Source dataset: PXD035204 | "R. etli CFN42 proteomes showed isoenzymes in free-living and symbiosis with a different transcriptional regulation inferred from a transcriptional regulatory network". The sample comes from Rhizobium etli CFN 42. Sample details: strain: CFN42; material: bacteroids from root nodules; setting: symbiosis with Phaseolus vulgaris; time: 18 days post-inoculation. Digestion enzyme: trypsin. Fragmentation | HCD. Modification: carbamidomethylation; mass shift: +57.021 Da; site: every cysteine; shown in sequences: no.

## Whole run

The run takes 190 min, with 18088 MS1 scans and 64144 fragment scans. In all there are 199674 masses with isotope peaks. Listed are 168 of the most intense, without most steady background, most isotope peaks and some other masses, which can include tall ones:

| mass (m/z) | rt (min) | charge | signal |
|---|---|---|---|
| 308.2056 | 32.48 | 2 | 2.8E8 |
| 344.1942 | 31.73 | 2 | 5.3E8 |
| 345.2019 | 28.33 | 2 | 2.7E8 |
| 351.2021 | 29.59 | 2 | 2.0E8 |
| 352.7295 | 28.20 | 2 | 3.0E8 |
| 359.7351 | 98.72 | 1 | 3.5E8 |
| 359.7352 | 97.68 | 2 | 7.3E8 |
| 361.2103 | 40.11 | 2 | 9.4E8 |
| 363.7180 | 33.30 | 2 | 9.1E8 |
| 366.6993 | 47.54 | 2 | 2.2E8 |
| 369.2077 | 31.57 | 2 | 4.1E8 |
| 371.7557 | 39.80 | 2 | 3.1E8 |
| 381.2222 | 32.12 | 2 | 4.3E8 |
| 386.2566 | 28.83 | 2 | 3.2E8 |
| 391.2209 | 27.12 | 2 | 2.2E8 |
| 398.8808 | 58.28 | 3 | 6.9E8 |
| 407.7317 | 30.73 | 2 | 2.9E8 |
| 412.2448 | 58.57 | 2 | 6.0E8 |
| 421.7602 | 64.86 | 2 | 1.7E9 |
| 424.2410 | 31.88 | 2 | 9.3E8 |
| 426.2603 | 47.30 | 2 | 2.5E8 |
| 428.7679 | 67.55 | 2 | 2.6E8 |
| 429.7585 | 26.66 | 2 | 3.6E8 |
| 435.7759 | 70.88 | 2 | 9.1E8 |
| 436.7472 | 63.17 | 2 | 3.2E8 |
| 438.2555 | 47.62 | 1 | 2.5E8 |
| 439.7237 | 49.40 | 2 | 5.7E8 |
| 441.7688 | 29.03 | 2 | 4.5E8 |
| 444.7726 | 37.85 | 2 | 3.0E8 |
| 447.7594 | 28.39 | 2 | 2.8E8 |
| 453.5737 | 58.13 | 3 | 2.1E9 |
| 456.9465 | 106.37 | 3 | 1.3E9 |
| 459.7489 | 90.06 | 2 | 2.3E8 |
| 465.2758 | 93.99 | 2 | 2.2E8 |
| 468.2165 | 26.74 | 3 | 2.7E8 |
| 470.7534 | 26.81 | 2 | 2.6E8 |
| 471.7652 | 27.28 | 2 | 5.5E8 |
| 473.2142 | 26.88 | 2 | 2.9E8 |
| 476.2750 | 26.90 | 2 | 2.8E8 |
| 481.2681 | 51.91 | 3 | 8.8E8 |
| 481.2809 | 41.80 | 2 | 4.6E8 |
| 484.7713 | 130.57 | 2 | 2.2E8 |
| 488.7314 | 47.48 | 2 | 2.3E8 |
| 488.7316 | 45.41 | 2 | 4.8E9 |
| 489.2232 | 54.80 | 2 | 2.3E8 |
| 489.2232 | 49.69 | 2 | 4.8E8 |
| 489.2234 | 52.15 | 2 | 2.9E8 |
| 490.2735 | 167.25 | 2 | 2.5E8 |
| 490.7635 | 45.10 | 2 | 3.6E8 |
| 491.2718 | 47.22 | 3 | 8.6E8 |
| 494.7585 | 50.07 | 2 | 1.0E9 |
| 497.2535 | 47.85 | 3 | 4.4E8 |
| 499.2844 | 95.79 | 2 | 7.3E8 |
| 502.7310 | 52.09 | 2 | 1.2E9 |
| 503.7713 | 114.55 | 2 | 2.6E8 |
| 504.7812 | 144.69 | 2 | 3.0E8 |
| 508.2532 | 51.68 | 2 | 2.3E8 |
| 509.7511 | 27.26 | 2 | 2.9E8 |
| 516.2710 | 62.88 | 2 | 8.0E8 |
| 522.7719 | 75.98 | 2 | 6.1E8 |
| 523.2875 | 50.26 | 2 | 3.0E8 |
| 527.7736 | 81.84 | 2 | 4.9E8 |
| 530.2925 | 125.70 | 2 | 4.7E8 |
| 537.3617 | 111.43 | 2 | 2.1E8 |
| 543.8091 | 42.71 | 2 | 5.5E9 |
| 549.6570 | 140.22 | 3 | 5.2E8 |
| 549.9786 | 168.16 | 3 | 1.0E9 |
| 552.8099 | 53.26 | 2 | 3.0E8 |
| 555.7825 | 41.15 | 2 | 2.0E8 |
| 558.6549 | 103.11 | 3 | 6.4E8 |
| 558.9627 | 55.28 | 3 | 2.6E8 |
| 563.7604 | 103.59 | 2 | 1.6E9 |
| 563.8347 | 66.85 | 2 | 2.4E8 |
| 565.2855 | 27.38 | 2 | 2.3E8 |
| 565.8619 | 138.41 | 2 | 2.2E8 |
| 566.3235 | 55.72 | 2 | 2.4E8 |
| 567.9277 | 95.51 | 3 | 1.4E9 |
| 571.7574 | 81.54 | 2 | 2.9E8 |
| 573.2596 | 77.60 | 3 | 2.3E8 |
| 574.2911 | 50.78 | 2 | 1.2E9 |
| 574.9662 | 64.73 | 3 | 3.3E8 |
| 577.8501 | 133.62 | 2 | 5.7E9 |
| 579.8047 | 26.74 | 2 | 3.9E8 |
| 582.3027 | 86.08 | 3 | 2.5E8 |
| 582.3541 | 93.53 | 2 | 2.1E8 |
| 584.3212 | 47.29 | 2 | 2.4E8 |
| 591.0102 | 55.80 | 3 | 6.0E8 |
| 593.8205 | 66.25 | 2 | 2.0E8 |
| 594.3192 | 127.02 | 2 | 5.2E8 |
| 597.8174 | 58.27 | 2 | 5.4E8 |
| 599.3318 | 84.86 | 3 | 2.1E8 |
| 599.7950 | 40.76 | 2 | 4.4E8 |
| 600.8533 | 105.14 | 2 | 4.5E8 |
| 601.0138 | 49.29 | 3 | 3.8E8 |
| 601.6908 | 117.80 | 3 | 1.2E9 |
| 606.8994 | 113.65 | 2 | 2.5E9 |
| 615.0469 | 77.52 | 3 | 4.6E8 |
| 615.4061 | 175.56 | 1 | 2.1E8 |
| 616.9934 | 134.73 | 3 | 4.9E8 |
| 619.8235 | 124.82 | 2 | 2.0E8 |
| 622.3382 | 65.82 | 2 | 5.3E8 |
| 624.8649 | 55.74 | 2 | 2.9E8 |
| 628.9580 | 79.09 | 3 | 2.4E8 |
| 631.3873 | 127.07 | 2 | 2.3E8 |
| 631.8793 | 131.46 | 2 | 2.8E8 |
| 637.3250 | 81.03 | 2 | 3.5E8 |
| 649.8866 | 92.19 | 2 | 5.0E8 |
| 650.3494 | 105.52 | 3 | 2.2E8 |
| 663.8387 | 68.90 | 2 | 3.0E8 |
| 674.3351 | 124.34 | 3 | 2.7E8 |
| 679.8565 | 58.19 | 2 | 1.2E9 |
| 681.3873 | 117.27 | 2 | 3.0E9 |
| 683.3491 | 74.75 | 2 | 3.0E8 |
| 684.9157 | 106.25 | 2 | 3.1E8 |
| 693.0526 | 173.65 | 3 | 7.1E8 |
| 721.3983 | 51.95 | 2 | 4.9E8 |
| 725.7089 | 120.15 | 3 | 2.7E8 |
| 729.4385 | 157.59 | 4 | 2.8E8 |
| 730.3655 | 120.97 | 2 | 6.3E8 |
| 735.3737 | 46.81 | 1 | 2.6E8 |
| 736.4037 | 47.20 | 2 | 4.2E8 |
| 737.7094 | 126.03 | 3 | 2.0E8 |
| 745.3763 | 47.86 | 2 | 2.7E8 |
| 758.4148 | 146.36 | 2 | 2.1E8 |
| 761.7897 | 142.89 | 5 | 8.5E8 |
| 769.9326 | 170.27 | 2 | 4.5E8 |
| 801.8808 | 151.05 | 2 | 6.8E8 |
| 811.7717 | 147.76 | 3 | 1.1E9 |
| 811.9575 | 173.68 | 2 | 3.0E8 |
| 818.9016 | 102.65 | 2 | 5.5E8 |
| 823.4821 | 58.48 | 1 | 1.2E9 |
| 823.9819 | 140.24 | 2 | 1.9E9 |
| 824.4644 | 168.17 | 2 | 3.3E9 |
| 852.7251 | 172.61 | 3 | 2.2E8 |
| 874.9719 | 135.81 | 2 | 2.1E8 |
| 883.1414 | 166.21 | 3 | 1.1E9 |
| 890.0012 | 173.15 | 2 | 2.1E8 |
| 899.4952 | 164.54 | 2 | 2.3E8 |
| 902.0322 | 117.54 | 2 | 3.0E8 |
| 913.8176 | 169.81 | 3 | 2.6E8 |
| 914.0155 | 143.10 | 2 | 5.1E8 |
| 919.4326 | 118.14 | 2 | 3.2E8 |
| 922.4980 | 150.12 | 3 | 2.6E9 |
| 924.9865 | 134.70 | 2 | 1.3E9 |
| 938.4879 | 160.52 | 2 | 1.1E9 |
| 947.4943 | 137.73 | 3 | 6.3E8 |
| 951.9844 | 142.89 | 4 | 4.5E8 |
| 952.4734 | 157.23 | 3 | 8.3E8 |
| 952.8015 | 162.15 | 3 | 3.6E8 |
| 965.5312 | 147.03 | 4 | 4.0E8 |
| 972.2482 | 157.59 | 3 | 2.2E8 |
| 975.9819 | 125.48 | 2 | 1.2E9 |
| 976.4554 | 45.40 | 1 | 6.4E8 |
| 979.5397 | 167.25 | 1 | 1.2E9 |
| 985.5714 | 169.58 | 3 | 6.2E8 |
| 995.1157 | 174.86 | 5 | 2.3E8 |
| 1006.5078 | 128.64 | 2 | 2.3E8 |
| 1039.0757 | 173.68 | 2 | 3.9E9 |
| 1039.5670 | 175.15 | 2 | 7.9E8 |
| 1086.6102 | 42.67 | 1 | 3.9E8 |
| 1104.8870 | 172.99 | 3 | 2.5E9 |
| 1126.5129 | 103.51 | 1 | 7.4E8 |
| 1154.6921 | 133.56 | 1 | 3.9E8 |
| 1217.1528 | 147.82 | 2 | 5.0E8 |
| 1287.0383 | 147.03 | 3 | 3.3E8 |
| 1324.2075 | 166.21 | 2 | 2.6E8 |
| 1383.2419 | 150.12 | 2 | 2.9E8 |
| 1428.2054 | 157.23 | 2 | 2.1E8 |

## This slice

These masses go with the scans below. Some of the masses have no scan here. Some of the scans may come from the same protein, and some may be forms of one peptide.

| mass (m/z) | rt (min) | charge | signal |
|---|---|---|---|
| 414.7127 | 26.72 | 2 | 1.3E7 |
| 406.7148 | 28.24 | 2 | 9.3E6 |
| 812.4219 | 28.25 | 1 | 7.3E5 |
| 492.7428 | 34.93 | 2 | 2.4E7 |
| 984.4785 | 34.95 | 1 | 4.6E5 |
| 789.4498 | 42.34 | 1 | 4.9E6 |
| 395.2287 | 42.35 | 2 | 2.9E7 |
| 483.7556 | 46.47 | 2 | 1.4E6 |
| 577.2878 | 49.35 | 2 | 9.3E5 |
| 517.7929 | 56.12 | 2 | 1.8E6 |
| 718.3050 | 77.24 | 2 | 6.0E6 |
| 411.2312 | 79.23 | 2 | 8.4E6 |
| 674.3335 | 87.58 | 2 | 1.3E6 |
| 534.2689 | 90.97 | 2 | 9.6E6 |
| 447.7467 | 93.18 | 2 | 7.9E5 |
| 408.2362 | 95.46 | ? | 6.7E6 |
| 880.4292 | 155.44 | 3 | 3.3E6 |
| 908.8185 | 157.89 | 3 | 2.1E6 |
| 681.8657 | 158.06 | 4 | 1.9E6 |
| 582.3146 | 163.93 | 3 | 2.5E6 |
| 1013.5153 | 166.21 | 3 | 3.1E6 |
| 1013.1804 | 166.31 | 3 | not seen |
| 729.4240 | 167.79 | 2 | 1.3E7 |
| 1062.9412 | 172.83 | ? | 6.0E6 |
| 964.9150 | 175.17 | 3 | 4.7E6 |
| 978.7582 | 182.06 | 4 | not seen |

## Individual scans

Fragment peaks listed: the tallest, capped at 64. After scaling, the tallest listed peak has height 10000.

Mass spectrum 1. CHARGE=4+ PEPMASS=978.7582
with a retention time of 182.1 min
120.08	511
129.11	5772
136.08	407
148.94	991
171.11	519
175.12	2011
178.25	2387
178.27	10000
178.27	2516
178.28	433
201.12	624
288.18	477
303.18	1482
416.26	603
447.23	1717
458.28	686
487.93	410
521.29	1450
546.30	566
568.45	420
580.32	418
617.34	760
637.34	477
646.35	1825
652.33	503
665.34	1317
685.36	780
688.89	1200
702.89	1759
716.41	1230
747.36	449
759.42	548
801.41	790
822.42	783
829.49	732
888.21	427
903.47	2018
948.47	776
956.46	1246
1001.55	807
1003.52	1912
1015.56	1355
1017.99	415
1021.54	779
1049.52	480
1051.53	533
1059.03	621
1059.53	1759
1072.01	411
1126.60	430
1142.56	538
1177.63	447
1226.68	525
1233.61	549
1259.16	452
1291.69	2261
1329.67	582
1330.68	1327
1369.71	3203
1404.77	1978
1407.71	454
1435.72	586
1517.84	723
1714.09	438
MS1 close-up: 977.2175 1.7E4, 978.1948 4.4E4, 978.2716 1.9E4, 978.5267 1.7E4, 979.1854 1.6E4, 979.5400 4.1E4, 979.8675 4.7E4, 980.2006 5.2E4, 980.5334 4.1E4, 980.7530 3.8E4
Peptide matches: unknown

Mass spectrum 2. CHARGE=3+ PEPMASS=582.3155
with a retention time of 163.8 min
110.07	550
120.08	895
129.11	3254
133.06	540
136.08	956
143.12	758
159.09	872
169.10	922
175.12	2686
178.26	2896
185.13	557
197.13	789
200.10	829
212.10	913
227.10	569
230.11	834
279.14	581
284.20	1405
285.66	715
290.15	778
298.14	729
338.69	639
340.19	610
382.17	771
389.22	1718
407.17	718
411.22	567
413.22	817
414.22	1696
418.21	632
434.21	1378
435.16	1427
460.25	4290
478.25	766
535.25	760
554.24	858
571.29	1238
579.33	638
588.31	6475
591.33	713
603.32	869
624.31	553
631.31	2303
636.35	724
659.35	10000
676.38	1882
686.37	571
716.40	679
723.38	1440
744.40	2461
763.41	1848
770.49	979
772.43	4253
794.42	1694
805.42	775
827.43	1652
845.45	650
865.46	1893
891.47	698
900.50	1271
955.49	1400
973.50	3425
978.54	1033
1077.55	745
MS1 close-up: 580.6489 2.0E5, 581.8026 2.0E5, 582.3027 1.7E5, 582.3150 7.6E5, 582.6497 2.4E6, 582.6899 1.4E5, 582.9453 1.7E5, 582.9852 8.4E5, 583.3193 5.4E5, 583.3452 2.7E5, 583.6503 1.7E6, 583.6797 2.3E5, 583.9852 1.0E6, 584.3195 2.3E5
Peptide matches:
1) APEIGYLTQIAQAVDR [confident]
Matched peaks: {"175.12": "y1+", "290.15": "y2+", "389.22": "y3+", "460.25": "y4+", "588.31": "y5+", "659.35": "y6+", "772.43": "y7+", "900.50": "y8+", "169.10": "b2+", "298.14": "b3+", "411.22": "b4+", "631.31": "b6+", "744.40": "b7+", "845.45": "b8+", "973.50": "b9+", "571.29": "y5-NH3+", "285.66": "y5-H2O++", "827.43": "b8-H2O+", "955.49": "b9-H2O+", "603.32": "a6+", "716.40": "a7+", "185.13": "internal-IA", "200.10": "internal-AQ", "212.10": "internal-TQ-H2O", "227.10": "internal-PE", "230.11": "internal-TQ", "340.19": "internal-PEI", "136.08": "imm(Y)"}

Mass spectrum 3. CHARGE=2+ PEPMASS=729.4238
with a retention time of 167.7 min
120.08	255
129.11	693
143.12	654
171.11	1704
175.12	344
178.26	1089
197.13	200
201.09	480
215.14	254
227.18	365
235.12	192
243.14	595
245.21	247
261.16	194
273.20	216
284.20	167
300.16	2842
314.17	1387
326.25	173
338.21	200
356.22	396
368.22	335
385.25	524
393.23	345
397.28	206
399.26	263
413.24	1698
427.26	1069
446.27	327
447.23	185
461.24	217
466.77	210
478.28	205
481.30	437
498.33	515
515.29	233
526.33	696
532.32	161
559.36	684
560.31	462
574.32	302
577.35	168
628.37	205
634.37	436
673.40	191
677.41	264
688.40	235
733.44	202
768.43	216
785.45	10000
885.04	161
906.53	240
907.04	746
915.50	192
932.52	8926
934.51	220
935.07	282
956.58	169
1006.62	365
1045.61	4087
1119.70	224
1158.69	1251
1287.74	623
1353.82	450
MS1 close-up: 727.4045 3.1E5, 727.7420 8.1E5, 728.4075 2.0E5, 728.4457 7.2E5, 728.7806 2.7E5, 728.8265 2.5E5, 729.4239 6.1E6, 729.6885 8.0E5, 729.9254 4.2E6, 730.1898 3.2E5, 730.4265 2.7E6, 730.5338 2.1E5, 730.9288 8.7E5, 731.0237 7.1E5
Peptide matches:
1) VAELLFPELGITR [confident]
Matched peaks: {"175.12": "y1+", "446.27": "y4+", "559.36": "y5+", "688.40": "y6+", "785.45": "y7+", "393.23": "y7++", "932.52": "y8+", "466.77": "y8++", "1045.61": "y9+", "1158.69": "y10+", "1287.74": "y11+", "171.11": "b2+", "300.16": "b3+", "413.24": "b4+", "526.33": "b5+", "673.40": "b6+", "768.43": "y7-NH3+", "915.50": "y8-NH3+", "143.12": "a2+", "385.25": "a4+", "498.33": "a5+", "197.13": "internal-IT-H2O", "201.09": "internal-AE", "215.14": "internal-IT", "227.18": "internal-LL", "243.14": "internal-EL", "261.16": "internal-LF", "284.20": "internal-LGI", "314.17": "internal-AEL", "338.21": "internal-ELL-H2O", "356.22": "internal-ELL", "427.26": "internal-AELL", "120.08": "imm(F)"}

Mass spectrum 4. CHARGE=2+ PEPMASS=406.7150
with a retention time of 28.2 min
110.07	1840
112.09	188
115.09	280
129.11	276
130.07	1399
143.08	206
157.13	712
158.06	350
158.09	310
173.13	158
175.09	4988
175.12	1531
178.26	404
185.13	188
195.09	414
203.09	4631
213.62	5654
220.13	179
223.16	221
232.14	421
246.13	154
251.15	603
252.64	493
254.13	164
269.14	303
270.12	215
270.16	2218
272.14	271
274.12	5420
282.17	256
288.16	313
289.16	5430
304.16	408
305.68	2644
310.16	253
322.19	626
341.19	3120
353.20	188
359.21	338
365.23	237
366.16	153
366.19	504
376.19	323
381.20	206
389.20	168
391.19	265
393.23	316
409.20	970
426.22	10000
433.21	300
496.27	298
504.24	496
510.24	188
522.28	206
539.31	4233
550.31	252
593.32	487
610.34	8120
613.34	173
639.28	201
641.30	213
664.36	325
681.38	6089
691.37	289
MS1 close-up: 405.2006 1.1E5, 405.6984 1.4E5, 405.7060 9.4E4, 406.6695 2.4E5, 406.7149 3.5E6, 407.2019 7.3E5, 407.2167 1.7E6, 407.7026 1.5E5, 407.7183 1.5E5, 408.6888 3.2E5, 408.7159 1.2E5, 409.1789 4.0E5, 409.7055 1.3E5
Peptide matches:
1) MAALHGGR [confident]
Matched peaks: {"175.12": "y1+", "232.14": "y2+", "289.16": "y3+", "426.22": "y4+", "213.62": "y4++", "539.31": "y5+", "270.16": "y5++", "610.34": "y6+", "305.68": "y6++", "681.38": "y7+", "341.19": "y7++", "203.09": "b2+", "274.12": "b3+", "158.09": "y1-NH3+", "272.14": "y3-NH3+", "409.20": "y4-NH3+", "522.28": "y5-NH3+", "593.32": "y6-NH3+", "664.36": "y7-NH3+", "175.09": "a2+", "246.13": "a3+", "115.09": "internal-AA-CO", "143.08": "internal-AA", "157.13": "internal-AL-CO", "185.13": "internal-AL", "195.09": "internal-HG", "223.16": "internal-LH-CO", "251.15": "internal-LH", "322.19": "internal-ALH", "393.23": "internal-AALH", "110.07": "imm(H)", "112.09": "imm(R-NH3)"}

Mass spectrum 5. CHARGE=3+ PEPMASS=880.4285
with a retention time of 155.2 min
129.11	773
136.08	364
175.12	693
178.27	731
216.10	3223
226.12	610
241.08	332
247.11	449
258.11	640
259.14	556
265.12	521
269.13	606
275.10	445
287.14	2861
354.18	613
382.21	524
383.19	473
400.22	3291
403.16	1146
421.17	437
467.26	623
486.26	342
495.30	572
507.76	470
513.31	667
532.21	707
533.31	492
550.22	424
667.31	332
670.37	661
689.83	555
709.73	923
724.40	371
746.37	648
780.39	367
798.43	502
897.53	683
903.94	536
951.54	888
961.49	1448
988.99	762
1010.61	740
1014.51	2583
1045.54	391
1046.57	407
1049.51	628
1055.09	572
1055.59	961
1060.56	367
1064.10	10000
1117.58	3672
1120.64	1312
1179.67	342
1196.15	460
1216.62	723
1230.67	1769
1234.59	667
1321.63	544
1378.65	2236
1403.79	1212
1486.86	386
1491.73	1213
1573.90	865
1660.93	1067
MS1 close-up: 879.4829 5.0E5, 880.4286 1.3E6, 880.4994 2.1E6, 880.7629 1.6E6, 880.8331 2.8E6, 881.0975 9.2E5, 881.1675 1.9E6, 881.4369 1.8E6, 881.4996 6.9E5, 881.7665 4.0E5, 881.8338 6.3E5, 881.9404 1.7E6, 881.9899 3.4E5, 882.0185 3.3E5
Peptide matches:
1) EYQELGIDTVIGSGYPHLEEAYR [confident]
Matched peaks: {"175.12": "y1+", "667.31": "y5+", "780.39": "y6+", "1014.51": "y8+", "507.76": "y8++", "1234.59": "y10+", "1321.63": "y11+", "1378.65": "y12+", "689.83": "y12++", "1491.73": "y13+", "746.37": "y13++", "903.94": "y16++", "988.99": "y18++", "1045.54": "y19++", "421.17": "b3+", "550.22": "b4+", "275.10": "b2-H2O+", "403.16": "b3-H2O+", "532.21": "b4-H2O+", "265.12": "a2+", "136.08": "imm(Y)"}

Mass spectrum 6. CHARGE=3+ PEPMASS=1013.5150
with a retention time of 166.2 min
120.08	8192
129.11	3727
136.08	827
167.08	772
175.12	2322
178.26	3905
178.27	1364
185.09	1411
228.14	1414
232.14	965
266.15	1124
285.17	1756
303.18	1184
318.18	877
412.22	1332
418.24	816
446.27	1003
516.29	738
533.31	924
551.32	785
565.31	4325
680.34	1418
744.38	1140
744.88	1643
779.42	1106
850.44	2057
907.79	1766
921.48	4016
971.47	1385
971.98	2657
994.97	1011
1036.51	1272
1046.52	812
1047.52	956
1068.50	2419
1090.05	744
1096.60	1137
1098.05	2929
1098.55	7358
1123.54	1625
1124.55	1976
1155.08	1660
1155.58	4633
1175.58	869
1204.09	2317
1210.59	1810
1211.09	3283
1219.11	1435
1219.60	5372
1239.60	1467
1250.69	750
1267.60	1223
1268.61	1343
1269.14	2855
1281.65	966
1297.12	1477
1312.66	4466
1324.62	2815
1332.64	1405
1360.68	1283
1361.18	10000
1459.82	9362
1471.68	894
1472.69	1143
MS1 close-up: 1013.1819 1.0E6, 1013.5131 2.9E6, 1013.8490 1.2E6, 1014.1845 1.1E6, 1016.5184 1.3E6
Peptide matches:
1) LGFPSVQNPRPPLYFGGSSDAGIDFSVGR at M+1 [confident]
Matched peaks: {"175.12": "y1+", "232.14": "y2+", "418.24": "y4+", "565.31": "y5+", "680.34": "y6+", "850.44": "y8+", "921.48": "y9+", "1036.51": "y10+", "1123.54": "y11+", "1267.60": "y13+", "1324.62": "y14+", "1471.68": "y15+", "971.47": "y19++", "1098.05": "y21++", "1155.08": "y22++", "1219.11": "y23++", "1360.68": "y26++", "318.18": "b3+", "1096.60": "b10+", "412.22": "internal-PSVQ", "120.08": "imm(F)", "136.08": "imm(Y)", "971.98": "y19++ isotope", "1098.55": "y21++ isotope", "1124.55": "y11+ isotope", "1155.58": "y22++ isotope", "1219.60": "y23++ isotope", "1268.61": "y13+ isotope", "1361.18": "y26++ isotope", "1472.69": "y15+ isotope"}

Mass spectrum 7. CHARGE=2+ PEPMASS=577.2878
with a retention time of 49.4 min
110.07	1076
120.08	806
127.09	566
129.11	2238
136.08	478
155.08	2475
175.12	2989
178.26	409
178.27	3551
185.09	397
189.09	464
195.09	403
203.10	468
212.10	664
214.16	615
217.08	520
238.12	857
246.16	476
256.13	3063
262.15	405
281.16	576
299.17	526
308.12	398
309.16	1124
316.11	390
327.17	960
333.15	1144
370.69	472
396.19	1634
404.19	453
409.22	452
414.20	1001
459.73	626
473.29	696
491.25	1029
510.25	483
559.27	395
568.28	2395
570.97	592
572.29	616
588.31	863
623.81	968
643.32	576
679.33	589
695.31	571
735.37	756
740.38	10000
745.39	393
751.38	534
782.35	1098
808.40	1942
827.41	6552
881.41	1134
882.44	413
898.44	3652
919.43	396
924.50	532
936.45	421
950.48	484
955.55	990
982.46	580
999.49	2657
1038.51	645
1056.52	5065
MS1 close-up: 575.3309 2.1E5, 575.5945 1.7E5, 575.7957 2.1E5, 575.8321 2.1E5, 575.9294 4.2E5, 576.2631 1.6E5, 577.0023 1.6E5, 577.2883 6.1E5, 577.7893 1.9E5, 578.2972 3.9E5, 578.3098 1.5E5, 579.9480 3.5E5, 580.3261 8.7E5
Peptide matches:
1) PGTASPAYYAR [confident]
Matched peaks: {"175.12": "y1+", "246.16": "y2+", "409.22": "y3+", "572.29": "y4+", "643.32": "y5+", "740.38": "y6+", "370.69": "y6++", "827.41": "y7+", "898.44": "y8+", "999.49": "y9+", "1056.52": "y10+", "155.08": "b2+", "256.13": "b3+", "327.17": "b4+", "414.20": "b5+", "881.41": "y8-NH3+", "982.46": "y9-NH3+", "491.25": "y9-H2O++", "1038.51": "y10-H2O+", "238.12": "b3-H2O+", "309.16": "b4-H2O+", "396.19": "b5-H2O+", "127.09": "a2+", "299.17": "a4+", "568.28": "precursor-H2O++", "185.09": "internal-SP", "136.08": "imm(Y)"}

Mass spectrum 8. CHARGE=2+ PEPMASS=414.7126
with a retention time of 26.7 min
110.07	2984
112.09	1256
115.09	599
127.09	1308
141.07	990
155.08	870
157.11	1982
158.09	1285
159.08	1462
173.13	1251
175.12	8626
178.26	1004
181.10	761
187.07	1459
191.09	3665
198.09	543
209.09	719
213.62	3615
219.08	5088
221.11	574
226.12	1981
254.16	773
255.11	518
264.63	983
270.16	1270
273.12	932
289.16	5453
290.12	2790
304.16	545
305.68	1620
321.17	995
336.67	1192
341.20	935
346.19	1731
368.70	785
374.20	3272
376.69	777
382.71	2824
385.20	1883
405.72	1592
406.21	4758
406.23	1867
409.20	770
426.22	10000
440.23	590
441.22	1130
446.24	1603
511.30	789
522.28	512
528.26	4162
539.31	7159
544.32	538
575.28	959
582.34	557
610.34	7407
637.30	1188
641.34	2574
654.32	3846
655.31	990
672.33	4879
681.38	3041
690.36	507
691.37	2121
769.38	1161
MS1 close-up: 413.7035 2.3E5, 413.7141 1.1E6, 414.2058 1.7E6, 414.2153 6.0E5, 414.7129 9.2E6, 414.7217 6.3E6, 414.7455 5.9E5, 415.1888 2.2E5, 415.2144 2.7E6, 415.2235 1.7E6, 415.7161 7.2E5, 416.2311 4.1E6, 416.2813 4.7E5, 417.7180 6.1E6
Against scan 4, this peptide measures about 16.00 Da heavier. The peaks in common include scan 4's y4+, y4++, y5+, y5++, y6+, y6++, y7+ and y7++. Shifted by that mass: that scan's b2+ to 219.08, b3+ to 290.12.
Peptide matches:
1) M[Oxidation]AALHGGR [confident]
Matched peaks: {"175.12": "y1+", "289.16": "y3+", "426.22": "y4+", "213.62": "y4++", "539.31": "y5+", "270.16": "y5++", "610.34": "y6+", "305.68": "y6++", "681.38": "y7+", "341.20": "y7++", "219.08": "b2+", "290.12": "b3+", "157.11": "y1-H2O+", "158.09": "y1-NH3+", "409.20": "y4-NH3+", "522.28": "y5-NH3+", "155.08": "b2-CH4SO+", "226.12": "b3-CH4SO+", "191.09": "a2+", "382.71": "precursor-CH4SO++", "110.07": "imm(H)", "112.09": "imm(R-NH3)"}
Apparently also in the isolation window: RPEGVDR [z=2] - b2+ 254.16, b4+ 440.23, y4+ 446.24, y5+ 575.28, b6+ 654.32, y6+ 672.33

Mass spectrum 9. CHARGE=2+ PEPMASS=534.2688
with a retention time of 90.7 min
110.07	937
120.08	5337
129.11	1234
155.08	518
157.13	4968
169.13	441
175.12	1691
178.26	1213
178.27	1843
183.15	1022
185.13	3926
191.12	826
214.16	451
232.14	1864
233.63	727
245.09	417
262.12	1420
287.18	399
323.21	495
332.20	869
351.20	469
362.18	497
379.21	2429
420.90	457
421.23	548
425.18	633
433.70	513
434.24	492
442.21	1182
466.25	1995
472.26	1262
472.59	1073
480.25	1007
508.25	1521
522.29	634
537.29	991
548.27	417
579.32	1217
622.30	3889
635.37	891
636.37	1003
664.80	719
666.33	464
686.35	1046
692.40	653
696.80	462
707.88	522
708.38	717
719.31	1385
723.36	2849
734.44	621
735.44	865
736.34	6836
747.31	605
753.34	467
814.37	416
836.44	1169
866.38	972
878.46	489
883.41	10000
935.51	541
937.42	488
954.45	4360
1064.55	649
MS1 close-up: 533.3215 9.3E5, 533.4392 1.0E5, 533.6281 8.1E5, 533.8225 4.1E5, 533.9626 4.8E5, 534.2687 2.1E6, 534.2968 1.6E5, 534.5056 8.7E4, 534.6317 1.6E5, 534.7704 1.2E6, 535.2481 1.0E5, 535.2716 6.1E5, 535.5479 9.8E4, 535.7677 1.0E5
Peptide matches:
1) LAFNNEFGR [confident]
Matched peaks: {"175.12": "y1+", "232.14": "y2+", "379.21": "y3+", "508.25": "y4+", "622.30": "y5+", "736.34": "y6+", "883.41": "y7+", "442.21": "y7++", "954.45": "y8+", "185.13": "b2+", "332.20": "b3+", "362.18": "y3-NH3+", "719.31": "y6-NH3+", "866.38": "y7-NH3+", "433.70": "y7-NH3++", "937.42": "y8-NH3+", "157.13": "a2+", "262.12": "internal-FN", "120.08": "imm(F)"}

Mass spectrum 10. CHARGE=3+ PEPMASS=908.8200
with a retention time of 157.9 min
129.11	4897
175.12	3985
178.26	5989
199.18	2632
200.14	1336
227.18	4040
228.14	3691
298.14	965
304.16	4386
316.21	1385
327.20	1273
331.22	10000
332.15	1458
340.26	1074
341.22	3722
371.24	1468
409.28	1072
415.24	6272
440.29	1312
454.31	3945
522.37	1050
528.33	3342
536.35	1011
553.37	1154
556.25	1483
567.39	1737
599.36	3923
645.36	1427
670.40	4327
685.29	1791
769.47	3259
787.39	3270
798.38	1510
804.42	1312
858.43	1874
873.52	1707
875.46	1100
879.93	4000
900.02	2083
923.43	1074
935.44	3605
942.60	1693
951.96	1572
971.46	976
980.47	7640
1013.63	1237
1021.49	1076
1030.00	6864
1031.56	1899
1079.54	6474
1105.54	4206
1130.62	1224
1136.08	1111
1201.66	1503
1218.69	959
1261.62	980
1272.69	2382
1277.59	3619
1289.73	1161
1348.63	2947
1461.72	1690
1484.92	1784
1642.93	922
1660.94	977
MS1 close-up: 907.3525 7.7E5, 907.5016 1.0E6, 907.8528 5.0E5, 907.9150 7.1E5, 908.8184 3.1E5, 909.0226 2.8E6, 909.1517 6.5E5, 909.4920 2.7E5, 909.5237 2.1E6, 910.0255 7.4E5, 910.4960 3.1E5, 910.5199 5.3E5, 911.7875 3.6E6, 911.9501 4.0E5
Peptide matches:
1) LLLNIVVGGSPAELAGDGIHLEHDER [confident]
Matched peaks: {"175.12": "y1+", "304.16": "y2+", "556.25": "y4+", "685.29": "y5+", "798.38": "y6+", "935.44": "y7+", "1105.54": "y9+", "1277.59": "y11+", "1348.63": "y12+", "1461.72": "y13+", "879.93": "y16++", "951.96": "y18++", "980.47": "y19++", "1030.00": "y20++", "1079.54": "y21++", "1136.08": "y22++", "227.18": "b2+", "340.26": "b3+", "454.31": "b4+", "567.39": "b5+", "971.46": "y19-H2O++", "1021.49": "y20-NH3++", "199.18": "a2+", "200.14": "internal-LN-CO", "228.14": "internal-LN", "298.14": "internal-PAE", "327.20": "internal-NIV", "341.22": "internal-LLN", "440.29": "internal-LNIV"}

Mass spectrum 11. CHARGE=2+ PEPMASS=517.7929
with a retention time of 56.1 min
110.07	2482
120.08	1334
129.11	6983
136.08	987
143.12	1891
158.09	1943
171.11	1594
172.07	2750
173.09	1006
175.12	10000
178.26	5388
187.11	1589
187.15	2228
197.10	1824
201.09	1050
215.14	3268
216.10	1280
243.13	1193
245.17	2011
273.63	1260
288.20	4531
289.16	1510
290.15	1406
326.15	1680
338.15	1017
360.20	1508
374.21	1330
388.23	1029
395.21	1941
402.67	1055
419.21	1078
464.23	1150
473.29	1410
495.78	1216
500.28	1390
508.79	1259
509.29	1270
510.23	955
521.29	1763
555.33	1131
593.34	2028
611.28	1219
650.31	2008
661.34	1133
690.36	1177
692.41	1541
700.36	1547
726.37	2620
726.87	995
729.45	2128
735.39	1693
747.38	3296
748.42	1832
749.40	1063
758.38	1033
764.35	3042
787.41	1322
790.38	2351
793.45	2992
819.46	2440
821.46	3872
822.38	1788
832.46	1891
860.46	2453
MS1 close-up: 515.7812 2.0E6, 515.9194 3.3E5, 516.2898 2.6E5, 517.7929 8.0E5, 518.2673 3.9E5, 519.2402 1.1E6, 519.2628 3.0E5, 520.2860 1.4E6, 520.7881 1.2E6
Peptide matches:
1) GREVTFGIR [confident]
Matched peaks: {"175.12": "y1+", "288.20": "y2+", "593.34": "y5+", "692.41": "y6+", "821.46": "y7+", "690.36": "b6+", "747.38": "b7+", "860.46": "b8+", "158.09": "y1-NH3+", "197.10": "b2-NH3+", "326.15": "b3-NH3+", "508.79": "precursor-H2O++", "120.08": "imm(F)", "509.29": "precursor-H2O++ isotope"}

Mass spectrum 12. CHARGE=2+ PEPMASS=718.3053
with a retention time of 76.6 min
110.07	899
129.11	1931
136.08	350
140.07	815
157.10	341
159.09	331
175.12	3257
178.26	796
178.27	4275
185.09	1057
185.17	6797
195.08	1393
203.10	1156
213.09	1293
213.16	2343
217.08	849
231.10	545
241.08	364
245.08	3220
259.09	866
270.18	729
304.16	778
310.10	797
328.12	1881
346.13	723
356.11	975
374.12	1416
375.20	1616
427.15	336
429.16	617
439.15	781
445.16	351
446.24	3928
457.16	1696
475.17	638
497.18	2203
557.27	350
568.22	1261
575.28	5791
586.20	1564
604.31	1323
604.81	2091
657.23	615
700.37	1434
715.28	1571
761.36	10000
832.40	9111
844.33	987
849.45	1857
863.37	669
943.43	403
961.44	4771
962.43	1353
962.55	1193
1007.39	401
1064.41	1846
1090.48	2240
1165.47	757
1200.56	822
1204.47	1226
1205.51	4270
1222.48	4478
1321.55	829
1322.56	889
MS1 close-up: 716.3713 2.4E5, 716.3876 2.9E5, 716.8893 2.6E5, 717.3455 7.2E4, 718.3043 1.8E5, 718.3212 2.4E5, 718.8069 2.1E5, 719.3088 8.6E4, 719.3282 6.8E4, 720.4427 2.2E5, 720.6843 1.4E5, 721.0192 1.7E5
Peptide matches:
1) ETDEEAWEAAER [confident]
Matched peaks: {"175.12": "y1+", "304.16": "y2+", "375.20": "y3+", "446.24": "y4+", "575.28": "y5+", "761.36": "y6+", "832.40": "y7+", "961.44": "y8+", "1090.48": "y9+", "1205.51": "y10+", "231.10": "b2+", "346.13": "b3+", "475.17": "b4+", "557.27": "y5-H2O+", "943.43": "y8-H2O+", "213.09": "b2-H2O+", "328.12": "b3-H2O+", "457.16": "b4-H2O+", "586.20": "b5-H2O+", "657.23": "b6-H2O+", "203.10": "a2+", "217.08": "internal-TD", "241.08": "internal-EE-H2O", "245.08": "internal-DE", "259.09": "internal-EE", "356.11": "internal-DEE-H2O", "374.12": "internal-DEE", "445.16": "internal-DEEA", "159.09": "imm(W)"}

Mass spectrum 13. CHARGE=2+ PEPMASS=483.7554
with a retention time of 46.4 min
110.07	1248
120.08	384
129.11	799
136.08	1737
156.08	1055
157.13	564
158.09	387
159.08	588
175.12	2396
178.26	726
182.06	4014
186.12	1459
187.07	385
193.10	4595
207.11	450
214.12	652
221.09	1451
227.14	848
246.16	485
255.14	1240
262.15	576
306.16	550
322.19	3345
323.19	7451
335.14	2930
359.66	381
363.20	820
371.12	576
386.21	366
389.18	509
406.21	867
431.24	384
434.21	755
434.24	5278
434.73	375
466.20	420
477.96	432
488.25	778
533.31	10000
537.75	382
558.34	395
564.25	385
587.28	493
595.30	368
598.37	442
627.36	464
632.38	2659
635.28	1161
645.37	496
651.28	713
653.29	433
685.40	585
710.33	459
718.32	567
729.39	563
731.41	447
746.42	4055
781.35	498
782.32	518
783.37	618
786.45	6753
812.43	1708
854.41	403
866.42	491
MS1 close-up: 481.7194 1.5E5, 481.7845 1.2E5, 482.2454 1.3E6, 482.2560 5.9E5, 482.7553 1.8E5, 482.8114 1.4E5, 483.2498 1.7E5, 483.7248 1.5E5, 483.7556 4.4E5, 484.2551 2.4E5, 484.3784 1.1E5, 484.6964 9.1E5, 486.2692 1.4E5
Peptide matches:
1) GYNVVATSR [confident]
Matched peaks: {"175.12": "y1+", "262.15": "y2+", "363.20": "y3+", "434.24": "y4+", "533.31": "y5+", "632.38": "y6+", "746.42": "y7+", "221.09": "b2+", "335.14": "b3+", "434.21": "b4+", "158.09": "y1-NH3+", "729.39": "y7-NH3+", "587.28": "b6-NH3+", "193.10": "a2+", "406.21": "a4+", "186.12": "internal-NV-CO", "214.12": "internal-NV", "136.08": "imm(Y)"}

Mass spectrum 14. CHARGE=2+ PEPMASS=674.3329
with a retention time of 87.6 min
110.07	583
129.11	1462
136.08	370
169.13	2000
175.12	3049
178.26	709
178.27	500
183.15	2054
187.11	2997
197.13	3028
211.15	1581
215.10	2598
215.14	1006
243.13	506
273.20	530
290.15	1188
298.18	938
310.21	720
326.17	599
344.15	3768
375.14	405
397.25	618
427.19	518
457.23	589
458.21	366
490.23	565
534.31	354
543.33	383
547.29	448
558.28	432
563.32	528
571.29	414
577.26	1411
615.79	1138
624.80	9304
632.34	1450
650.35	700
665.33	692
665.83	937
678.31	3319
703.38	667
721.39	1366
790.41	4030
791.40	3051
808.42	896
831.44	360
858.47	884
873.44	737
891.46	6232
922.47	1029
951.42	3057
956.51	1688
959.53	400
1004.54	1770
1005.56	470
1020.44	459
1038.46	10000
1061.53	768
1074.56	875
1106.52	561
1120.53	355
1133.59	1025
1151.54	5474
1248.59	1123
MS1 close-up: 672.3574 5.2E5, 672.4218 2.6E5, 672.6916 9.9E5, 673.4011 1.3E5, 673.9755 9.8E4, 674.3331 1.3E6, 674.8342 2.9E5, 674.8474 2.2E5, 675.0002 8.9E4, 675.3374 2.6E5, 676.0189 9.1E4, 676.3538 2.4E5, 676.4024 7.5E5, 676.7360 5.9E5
Peptide matches:
1) VPLSCLTSAEDR [confident]
Matched peaks: {"175.12": "y1+", "290.15": "y2+", "490.23": "y4+", "577.26": "y5+", "678.31": "y6+", "791.40": "y7+", "951.42": "y8+", "1038.46": "y9+", "1151.54": "y10+", "1248.59": "y11+", "624.80": "y11++", "197.13": "b2+", "310.21": "b3+", "397.25": "b4+", "1020.44": "y9-H2O+", "615.79": "y11-H2O++", "169.13": "a2+", "665.33": "precursor-H2O++", "665.83": "precursor-NH3++", "183.15": "internal-PL-CO", "211.15": "internal-PL", "215.14": "internal-LT", "298.18": "internal-PLS", "458.21": "internal-PLSC", "571.29": "internal-PLSCL"}

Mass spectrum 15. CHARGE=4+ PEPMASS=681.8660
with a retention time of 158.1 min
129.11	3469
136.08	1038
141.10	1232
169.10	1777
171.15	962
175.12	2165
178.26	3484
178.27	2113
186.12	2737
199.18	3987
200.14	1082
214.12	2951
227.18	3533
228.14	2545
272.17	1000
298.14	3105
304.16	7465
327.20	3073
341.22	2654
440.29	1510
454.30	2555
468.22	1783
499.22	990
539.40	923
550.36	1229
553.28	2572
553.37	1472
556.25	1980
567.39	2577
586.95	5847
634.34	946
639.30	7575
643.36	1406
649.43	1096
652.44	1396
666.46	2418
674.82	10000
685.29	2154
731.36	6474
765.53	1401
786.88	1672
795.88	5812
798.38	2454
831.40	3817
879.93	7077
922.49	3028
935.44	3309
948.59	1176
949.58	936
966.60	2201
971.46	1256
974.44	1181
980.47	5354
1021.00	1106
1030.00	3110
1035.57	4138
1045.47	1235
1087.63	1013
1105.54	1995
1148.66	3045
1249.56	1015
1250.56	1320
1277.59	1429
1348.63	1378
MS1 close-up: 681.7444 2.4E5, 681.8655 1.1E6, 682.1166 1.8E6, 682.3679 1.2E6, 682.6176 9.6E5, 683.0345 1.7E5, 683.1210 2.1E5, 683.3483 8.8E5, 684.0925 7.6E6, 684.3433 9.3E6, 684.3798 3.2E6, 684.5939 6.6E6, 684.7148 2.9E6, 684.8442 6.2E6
Same neutral mass as scan 10, in a different charge state and at about the same time. The peaks in common include scan 10's y6+, y7+, y9+, y11+, y12+, y16++, y19++ and y20++.
Peptide matches:
1) LLLNIVVGGSPAELAGDGIHLEHDER [confident]
Matched peaks: {"175.12": "y1+", "304.16": "y2+", "556.25": "y4+", "685.29": "y5+", "798.38": "y6+", "935.44": "y7+", "468.22": "y7++", "1105.54": "y9+", "553.28": "y9++", "1277.59": "y11+", "639.30": "y11++", "1348.63": "y12+", "674.82": "y12++", "731.36": "y13++", "795.88": "y14++", "831.40": "y15++", "879.93": "y16++", "586.95": "y16+++", "980.47": "y19++", "1030.00": "y20++", "227.18": "b2+", "454.30": "b4+", "567.39": "b5+", "666.46": "b6+", "765.53": "b7+", "966.60": "b10+", "786.88": "y14-H2O++", "971.46": "y19-H2O++", "1021.00": "y20-H2O++", "550.36": "b5-NH3+", "649.43": "b6-NH3+", "948.59": "b10-H2O+", "949.58": "b10-NH3+", "199.18": "a2+", "539.40": "a5+", "141.10": "internal-PA-CO", "169.10": "internal-PA", "200.14": "internal-LN-CO", "214.12": "internal-VGG", "228.14": "internal-LN", "298.14": "internal-PAE", "327.20": "internal-NIV", "341.22": "internal-LLN", "440.29": "internal-LNIV"}

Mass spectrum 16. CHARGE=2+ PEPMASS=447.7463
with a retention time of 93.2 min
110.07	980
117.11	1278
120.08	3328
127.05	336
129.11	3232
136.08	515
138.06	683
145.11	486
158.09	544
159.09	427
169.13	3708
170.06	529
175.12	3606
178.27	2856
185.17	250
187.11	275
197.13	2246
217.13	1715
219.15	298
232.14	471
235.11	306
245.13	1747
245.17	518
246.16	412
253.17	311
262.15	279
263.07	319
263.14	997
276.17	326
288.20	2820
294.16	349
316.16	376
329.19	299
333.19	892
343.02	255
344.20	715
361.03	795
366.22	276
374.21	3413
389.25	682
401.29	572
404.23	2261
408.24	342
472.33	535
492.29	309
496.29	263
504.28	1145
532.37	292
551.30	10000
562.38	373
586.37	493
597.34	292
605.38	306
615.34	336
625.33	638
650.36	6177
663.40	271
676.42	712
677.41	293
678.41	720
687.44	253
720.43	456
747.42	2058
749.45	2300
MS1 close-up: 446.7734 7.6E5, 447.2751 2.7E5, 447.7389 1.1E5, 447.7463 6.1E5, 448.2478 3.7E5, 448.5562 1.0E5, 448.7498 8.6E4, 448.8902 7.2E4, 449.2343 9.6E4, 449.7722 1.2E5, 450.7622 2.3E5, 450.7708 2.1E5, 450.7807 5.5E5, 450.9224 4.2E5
Peptide matches:
1) FPVFATGR [confident]
Matched peaks: {"175.12": "y1+", "232.14": "y2+", "333.19": "y3+", "404.23": "y4+", "551.30": "y5+", "650.36": "y6+", "747.42": "y7+", "374.21": "y7++", "245.13": "b2+", "344.20": "b3+", "158.09": "y1-NH3+", "316.16": "y3-NH3+", "217.13": "a2+", "169.13": "internal-PV-CO", "197.13": "internal-PV", "120.08": "imm(F)"}
Apparently also in the isolation window: LRPEEMNALLR [z=3] - y2+ 288.20, y3+ 401.29, y4+ 472.33, b4+ 496.29, y5+ 586.37, b5+ 625.33

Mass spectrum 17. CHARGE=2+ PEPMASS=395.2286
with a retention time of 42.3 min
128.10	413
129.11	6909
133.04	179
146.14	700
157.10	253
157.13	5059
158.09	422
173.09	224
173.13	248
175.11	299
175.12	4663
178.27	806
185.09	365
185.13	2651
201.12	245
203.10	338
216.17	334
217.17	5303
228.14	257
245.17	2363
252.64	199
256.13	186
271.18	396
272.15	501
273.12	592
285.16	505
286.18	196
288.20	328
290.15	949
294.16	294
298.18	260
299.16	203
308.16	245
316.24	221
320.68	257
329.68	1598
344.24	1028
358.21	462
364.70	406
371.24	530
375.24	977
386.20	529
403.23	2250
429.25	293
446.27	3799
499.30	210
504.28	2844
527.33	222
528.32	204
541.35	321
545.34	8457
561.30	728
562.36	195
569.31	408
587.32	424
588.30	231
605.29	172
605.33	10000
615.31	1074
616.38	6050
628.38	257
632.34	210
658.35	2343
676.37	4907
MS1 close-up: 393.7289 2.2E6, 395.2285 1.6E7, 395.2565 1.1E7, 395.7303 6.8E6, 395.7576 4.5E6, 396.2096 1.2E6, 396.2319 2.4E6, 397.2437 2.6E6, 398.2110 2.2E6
Peptide matches:
1) LATTLDR [confident]
Matched peaks: {"175.12": "y1+", "290.15": "y2+", "403.23": "y3+", "504.28": "y4+", "252.64": "y4++", "605.33": "y5+", "676.37": "y6+", "185.13": "b2+", "286.18": "b3+", "158.09": "y1-NH3+", "273.12": "y2-NH3+", "386.20": "y3-NH3+", "587.32": "y5-H2O+", "588.30": "y5-NH3+", "294.16": "y5-H2O++", "658.35": "y6-H2O+", "329.68": "y6-H2O++", "157.13": "a2+", "173.09": "internal-AT", "175.11": "internal-TT-CO", "185.09": "internal-TT-H2O", "203.10": "internal-TT"}

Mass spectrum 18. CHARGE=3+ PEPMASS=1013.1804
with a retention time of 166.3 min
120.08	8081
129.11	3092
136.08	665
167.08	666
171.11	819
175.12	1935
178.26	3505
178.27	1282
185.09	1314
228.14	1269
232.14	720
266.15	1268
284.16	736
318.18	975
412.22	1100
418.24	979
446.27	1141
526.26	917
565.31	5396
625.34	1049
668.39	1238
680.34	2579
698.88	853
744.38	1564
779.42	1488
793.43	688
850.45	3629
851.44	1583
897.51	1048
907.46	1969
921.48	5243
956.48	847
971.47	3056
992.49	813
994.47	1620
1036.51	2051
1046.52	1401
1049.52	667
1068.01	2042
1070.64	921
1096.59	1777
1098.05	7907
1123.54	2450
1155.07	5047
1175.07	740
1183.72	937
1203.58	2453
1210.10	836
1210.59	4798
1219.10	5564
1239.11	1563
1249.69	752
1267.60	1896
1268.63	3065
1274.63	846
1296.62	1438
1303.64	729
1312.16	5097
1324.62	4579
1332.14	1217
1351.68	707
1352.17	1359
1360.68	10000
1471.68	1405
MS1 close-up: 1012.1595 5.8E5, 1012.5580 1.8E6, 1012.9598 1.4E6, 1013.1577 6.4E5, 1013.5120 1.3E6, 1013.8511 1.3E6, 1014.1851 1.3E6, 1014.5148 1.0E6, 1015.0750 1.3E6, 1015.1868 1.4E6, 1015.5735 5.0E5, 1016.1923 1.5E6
Peptide matches:
1) LGFPSVQNPRPPLYFGGSSDAGIDFSVGR [confident]
Matched peaks: {"175.12": "y1+", "232.14": "y2+", "418.24": "y4+", "565.31": "y5+", "680.34": "y6+", "793.43": "y7+", "850.45": "y8+", "921.48": "y9+", "1036.51": "y10+", "1123.54": "y11+", "1267.60": "y13+", "1324.62": "y14+", "1471.68": "y15+", "971.47": "y19++", "1049.52": "y20++", "1098.05": "y21++", "1155.07": "y22++", "1219.10": "y23++", "1268.63": "y24++", "1312.16": "y25++", "1360.68": "y26++", "907.46": "y26+++", "956.48": "y27+++", "171.11": "b2+", "318.18": "b3+", "1096.59": "b10+", "1210.10": "y23-H2O++", "1303.64": "y25-NH3++", "1351.68": "y26-H2O++", "1352.17": "y26-NH3++", "167.08": "internal-PS-H2O", "185.09": "internal-PS", "228.14": "internal-VQ", "266.15": "internal-PSV-H2O", "284.16": "internal-PSV", "412.22": "internal-PSVQ", "526.26": "internal-PSVQN", "120.08": "imm(F)", "136.08": "imm(Y)"}

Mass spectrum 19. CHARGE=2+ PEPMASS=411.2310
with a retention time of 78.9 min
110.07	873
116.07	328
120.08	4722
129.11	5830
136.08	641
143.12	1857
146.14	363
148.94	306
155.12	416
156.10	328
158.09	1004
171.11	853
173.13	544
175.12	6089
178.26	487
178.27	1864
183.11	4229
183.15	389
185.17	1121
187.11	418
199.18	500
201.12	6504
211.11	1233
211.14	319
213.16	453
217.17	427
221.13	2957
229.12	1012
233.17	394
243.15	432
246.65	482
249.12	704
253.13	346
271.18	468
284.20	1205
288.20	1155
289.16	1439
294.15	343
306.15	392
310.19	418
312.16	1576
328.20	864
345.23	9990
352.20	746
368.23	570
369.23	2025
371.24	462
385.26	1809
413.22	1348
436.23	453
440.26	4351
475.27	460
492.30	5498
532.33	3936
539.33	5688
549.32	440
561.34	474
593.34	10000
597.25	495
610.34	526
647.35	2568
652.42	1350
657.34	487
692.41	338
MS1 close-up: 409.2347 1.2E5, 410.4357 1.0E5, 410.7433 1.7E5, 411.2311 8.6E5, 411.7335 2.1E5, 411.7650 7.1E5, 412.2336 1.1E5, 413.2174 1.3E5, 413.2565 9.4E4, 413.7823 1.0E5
Relative to scan 11, the neutral mass is about 213.12 Da lighter. The peaks in common include scan 11's y1+, y2+, y5+ and y6+.
Peptide matches:
1) EVTFGIR [confident]
Matched peaks: {"175.12": "y1+", "288.20": "y2+", "345.23": "y3+", "492.30": "y4+", "246.65": "y4++", "593.34": "y5+", "692.41": "y6+", "229.12": "b2+", "158.09": "y1-NH3+", "271.18": "y2-NH3+", "328.20": "y3-NH3+", "475.27": "y4-NH3+", "211.11": "b2-H2O+", "312.16": "b3-H2O+", "201.12": "a2+", "221.13": "internal-TF-CO", "249.12": "internal-TF", "306.15": "internal-TFG", "120.08": "imm(F)"}
Apparently also in the isolation window: GLIVAPPR [z=2] - b2+ 171.11, b3+ 284.20, y3+ 369.23, y4+ 440.26, y5+ 539.33, y6+ 652.42

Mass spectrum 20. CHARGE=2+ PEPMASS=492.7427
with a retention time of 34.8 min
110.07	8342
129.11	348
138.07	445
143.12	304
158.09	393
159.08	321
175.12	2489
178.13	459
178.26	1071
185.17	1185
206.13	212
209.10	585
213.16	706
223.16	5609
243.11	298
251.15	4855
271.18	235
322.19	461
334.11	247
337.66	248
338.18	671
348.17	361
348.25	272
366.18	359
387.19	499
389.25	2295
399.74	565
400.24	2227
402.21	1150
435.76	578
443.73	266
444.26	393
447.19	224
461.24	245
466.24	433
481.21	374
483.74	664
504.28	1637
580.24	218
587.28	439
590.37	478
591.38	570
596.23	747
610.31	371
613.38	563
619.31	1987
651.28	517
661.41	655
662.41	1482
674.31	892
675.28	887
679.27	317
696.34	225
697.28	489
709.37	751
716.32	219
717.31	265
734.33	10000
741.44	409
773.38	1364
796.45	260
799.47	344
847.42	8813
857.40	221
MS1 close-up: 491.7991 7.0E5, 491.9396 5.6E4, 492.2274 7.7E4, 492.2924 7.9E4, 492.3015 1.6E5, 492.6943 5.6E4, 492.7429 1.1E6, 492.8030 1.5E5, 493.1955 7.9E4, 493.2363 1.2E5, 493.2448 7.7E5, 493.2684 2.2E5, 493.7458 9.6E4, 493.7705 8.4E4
Peptide matches:
1) HLDDDTIR [confident]
Matched peaks: {"175.12": "y1+", "389.25": "y3+", "504.28": "y4+", "619.31": "y5+", "734.33": "y6+", "847.42": "y7+", "251.15": "b2+", "366.18": "b3+", "481.21": "b4+", "596.23": "b5+", "697.28": "b6+", "158.09": "y1-NH3+", "271.18": "y2-NH3+", "716.32": "y6-H2O+", "717.31": "y6-NH3+", "348.17": "b3-H2O+", "679.27": "b6-H2O+", "223.16": "a2+", "338.18": "a3+", "483.74": "precursor-H2O++", "110.07": "imm(H)"}

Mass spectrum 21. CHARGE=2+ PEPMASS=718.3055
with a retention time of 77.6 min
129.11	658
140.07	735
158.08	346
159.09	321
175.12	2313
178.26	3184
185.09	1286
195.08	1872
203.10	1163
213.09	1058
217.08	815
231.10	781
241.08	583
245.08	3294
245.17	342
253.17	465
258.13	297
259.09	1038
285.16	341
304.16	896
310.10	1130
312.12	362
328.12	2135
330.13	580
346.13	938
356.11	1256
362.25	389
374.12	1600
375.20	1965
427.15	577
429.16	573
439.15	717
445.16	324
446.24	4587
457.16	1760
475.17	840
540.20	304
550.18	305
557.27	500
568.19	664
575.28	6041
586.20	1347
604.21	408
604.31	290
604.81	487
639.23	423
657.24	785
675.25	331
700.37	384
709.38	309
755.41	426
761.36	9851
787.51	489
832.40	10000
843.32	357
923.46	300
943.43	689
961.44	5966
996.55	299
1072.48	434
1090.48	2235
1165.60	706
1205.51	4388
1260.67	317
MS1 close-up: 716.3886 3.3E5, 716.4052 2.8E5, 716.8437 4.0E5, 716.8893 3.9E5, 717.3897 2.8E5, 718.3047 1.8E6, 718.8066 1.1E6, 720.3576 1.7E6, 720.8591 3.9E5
Same precursor as scan 12. Recurring here: that scan's y3+, y4+, y5+, y6+, y7+, y8+, y9+ and y10+.
Peptide matches:
1) ETDEEAWEAAER [confident]
Matched peaks: {"175.12": "y1+", "304.16": "y2+", "375.20": "y3+", "446.24": "y4+", "575.28": "y5+", "761.36": "y6+", "832.40": "y7+", "961.44": "y8+", "1090.48": "y9+", "1205.51": "y10+", "231.10": "b2+", "346.13": "b3+", "475.17": "b4+", "604.21": "b5+", "675.25": "b6+", "557.27": "y5-H2O+", "943.43": "y8-H2O+", "1072.48": "y9-H2O+", "213.09": "b2-H2O+", "328.12": "b3-H2O+", "457.16": "b4-H2O+", "586.20": "b5-H2O+", "657.24": "b6-H2O+", "843.32": "b7-H2O+", "203.10": "a2+", "217.08": "internal-TD", "241.08": "internal-EE-H2O", "245.08": "internal-DE", "258.13": "internal-AW", "259.09": "internal-EE", "312.12": "internal-EEA-H2O", "330.13": "internal-EEA", "356.11": "internal-DEE-H2O", "374.12": "internal-DEE", "445.16": "internal-DEEA", "159.09": "imm(W)"}

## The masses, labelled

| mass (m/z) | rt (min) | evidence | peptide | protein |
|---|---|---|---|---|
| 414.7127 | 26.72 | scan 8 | M[Oxidation]AALHGGR | ssuD |
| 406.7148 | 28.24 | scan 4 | MAALHGGR | ssuD |
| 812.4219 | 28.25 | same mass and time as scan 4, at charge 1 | MAALHGGR | ssuD |
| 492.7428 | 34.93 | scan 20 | HLDDDTIR | ssuD |
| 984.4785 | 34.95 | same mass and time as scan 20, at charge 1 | HLDDDTIR | ssuD |
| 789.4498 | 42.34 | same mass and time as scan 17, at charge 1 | LATTLDR | ssuD |
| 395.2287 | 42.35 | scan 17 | LATTLDR | ssuD |
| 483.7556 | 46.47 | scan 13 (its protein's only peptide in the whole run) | GYNVVATSR | Probable oxidoreductase protein (Q2K6S3) (rests on one peptide) |
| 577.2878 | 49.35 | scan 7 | PGTASPAYYAR | ssuD |
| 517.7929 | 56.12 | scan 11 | GREVTFGIR | ssuD |
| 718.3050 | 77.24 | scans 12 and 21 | ETDEEAWEAAER | ssuD |
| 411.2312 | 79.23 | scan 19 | EVTFGIR | ssuD |
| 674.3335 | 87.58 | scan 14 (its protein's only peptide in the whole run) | VPLSCLTSAEDR | DD-peptidase zinc-binding domain-containing protein (Q2K729) (rests on one peptide) |
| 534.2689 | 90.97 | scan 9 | LAFNNEFGR | ssuD |
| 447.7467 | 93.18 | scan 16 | FPVFATGR | lipB |
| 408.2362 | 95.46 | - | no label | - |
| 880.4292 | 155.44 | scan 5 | EYQELGIDTVIGSGYPHLEEAYR | ssuD |
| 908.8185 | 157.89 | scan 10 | LLLNIVVGGSPAELAGDGIHLEHDER | ssuD |
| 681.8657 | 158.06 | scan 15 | LLLNIVVGGSPAELAGDGIHLEHDER | ssuD |
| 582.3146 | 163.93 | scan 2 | APEIGYLTQIAQAVDR | ssuD |
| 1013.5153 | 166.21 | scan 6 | LGFPSVQNPRPPLYFGGSSDAGIDFSVGR at M+1 | ssuD |
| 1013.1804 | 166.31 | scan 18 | LGFPSVQNPRPPLYFGGSSDAGIDFSVGR | ssuD |
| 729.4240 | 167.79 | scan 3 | VAELLFPELGITR | ssuD |
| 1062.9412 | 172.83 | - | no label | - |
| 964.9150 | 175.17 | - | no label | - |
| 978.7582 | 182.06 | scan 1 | no label | - |

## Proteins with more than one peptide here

- Scans 2, 3, 4, 5, 6, 7, 8, 9, 10, 11, 12, 15, 17, 18, 19, 20 and 21: 13 peptides of Alkanesulfonate monooxygenase (ssuD, Q2K7H6). These scans cover residues 31-46, 85-102, 108-133, 167-195, 224-232, 239-250, 254-261, 279-286, 324-359 and 364-372 of its 391 residues.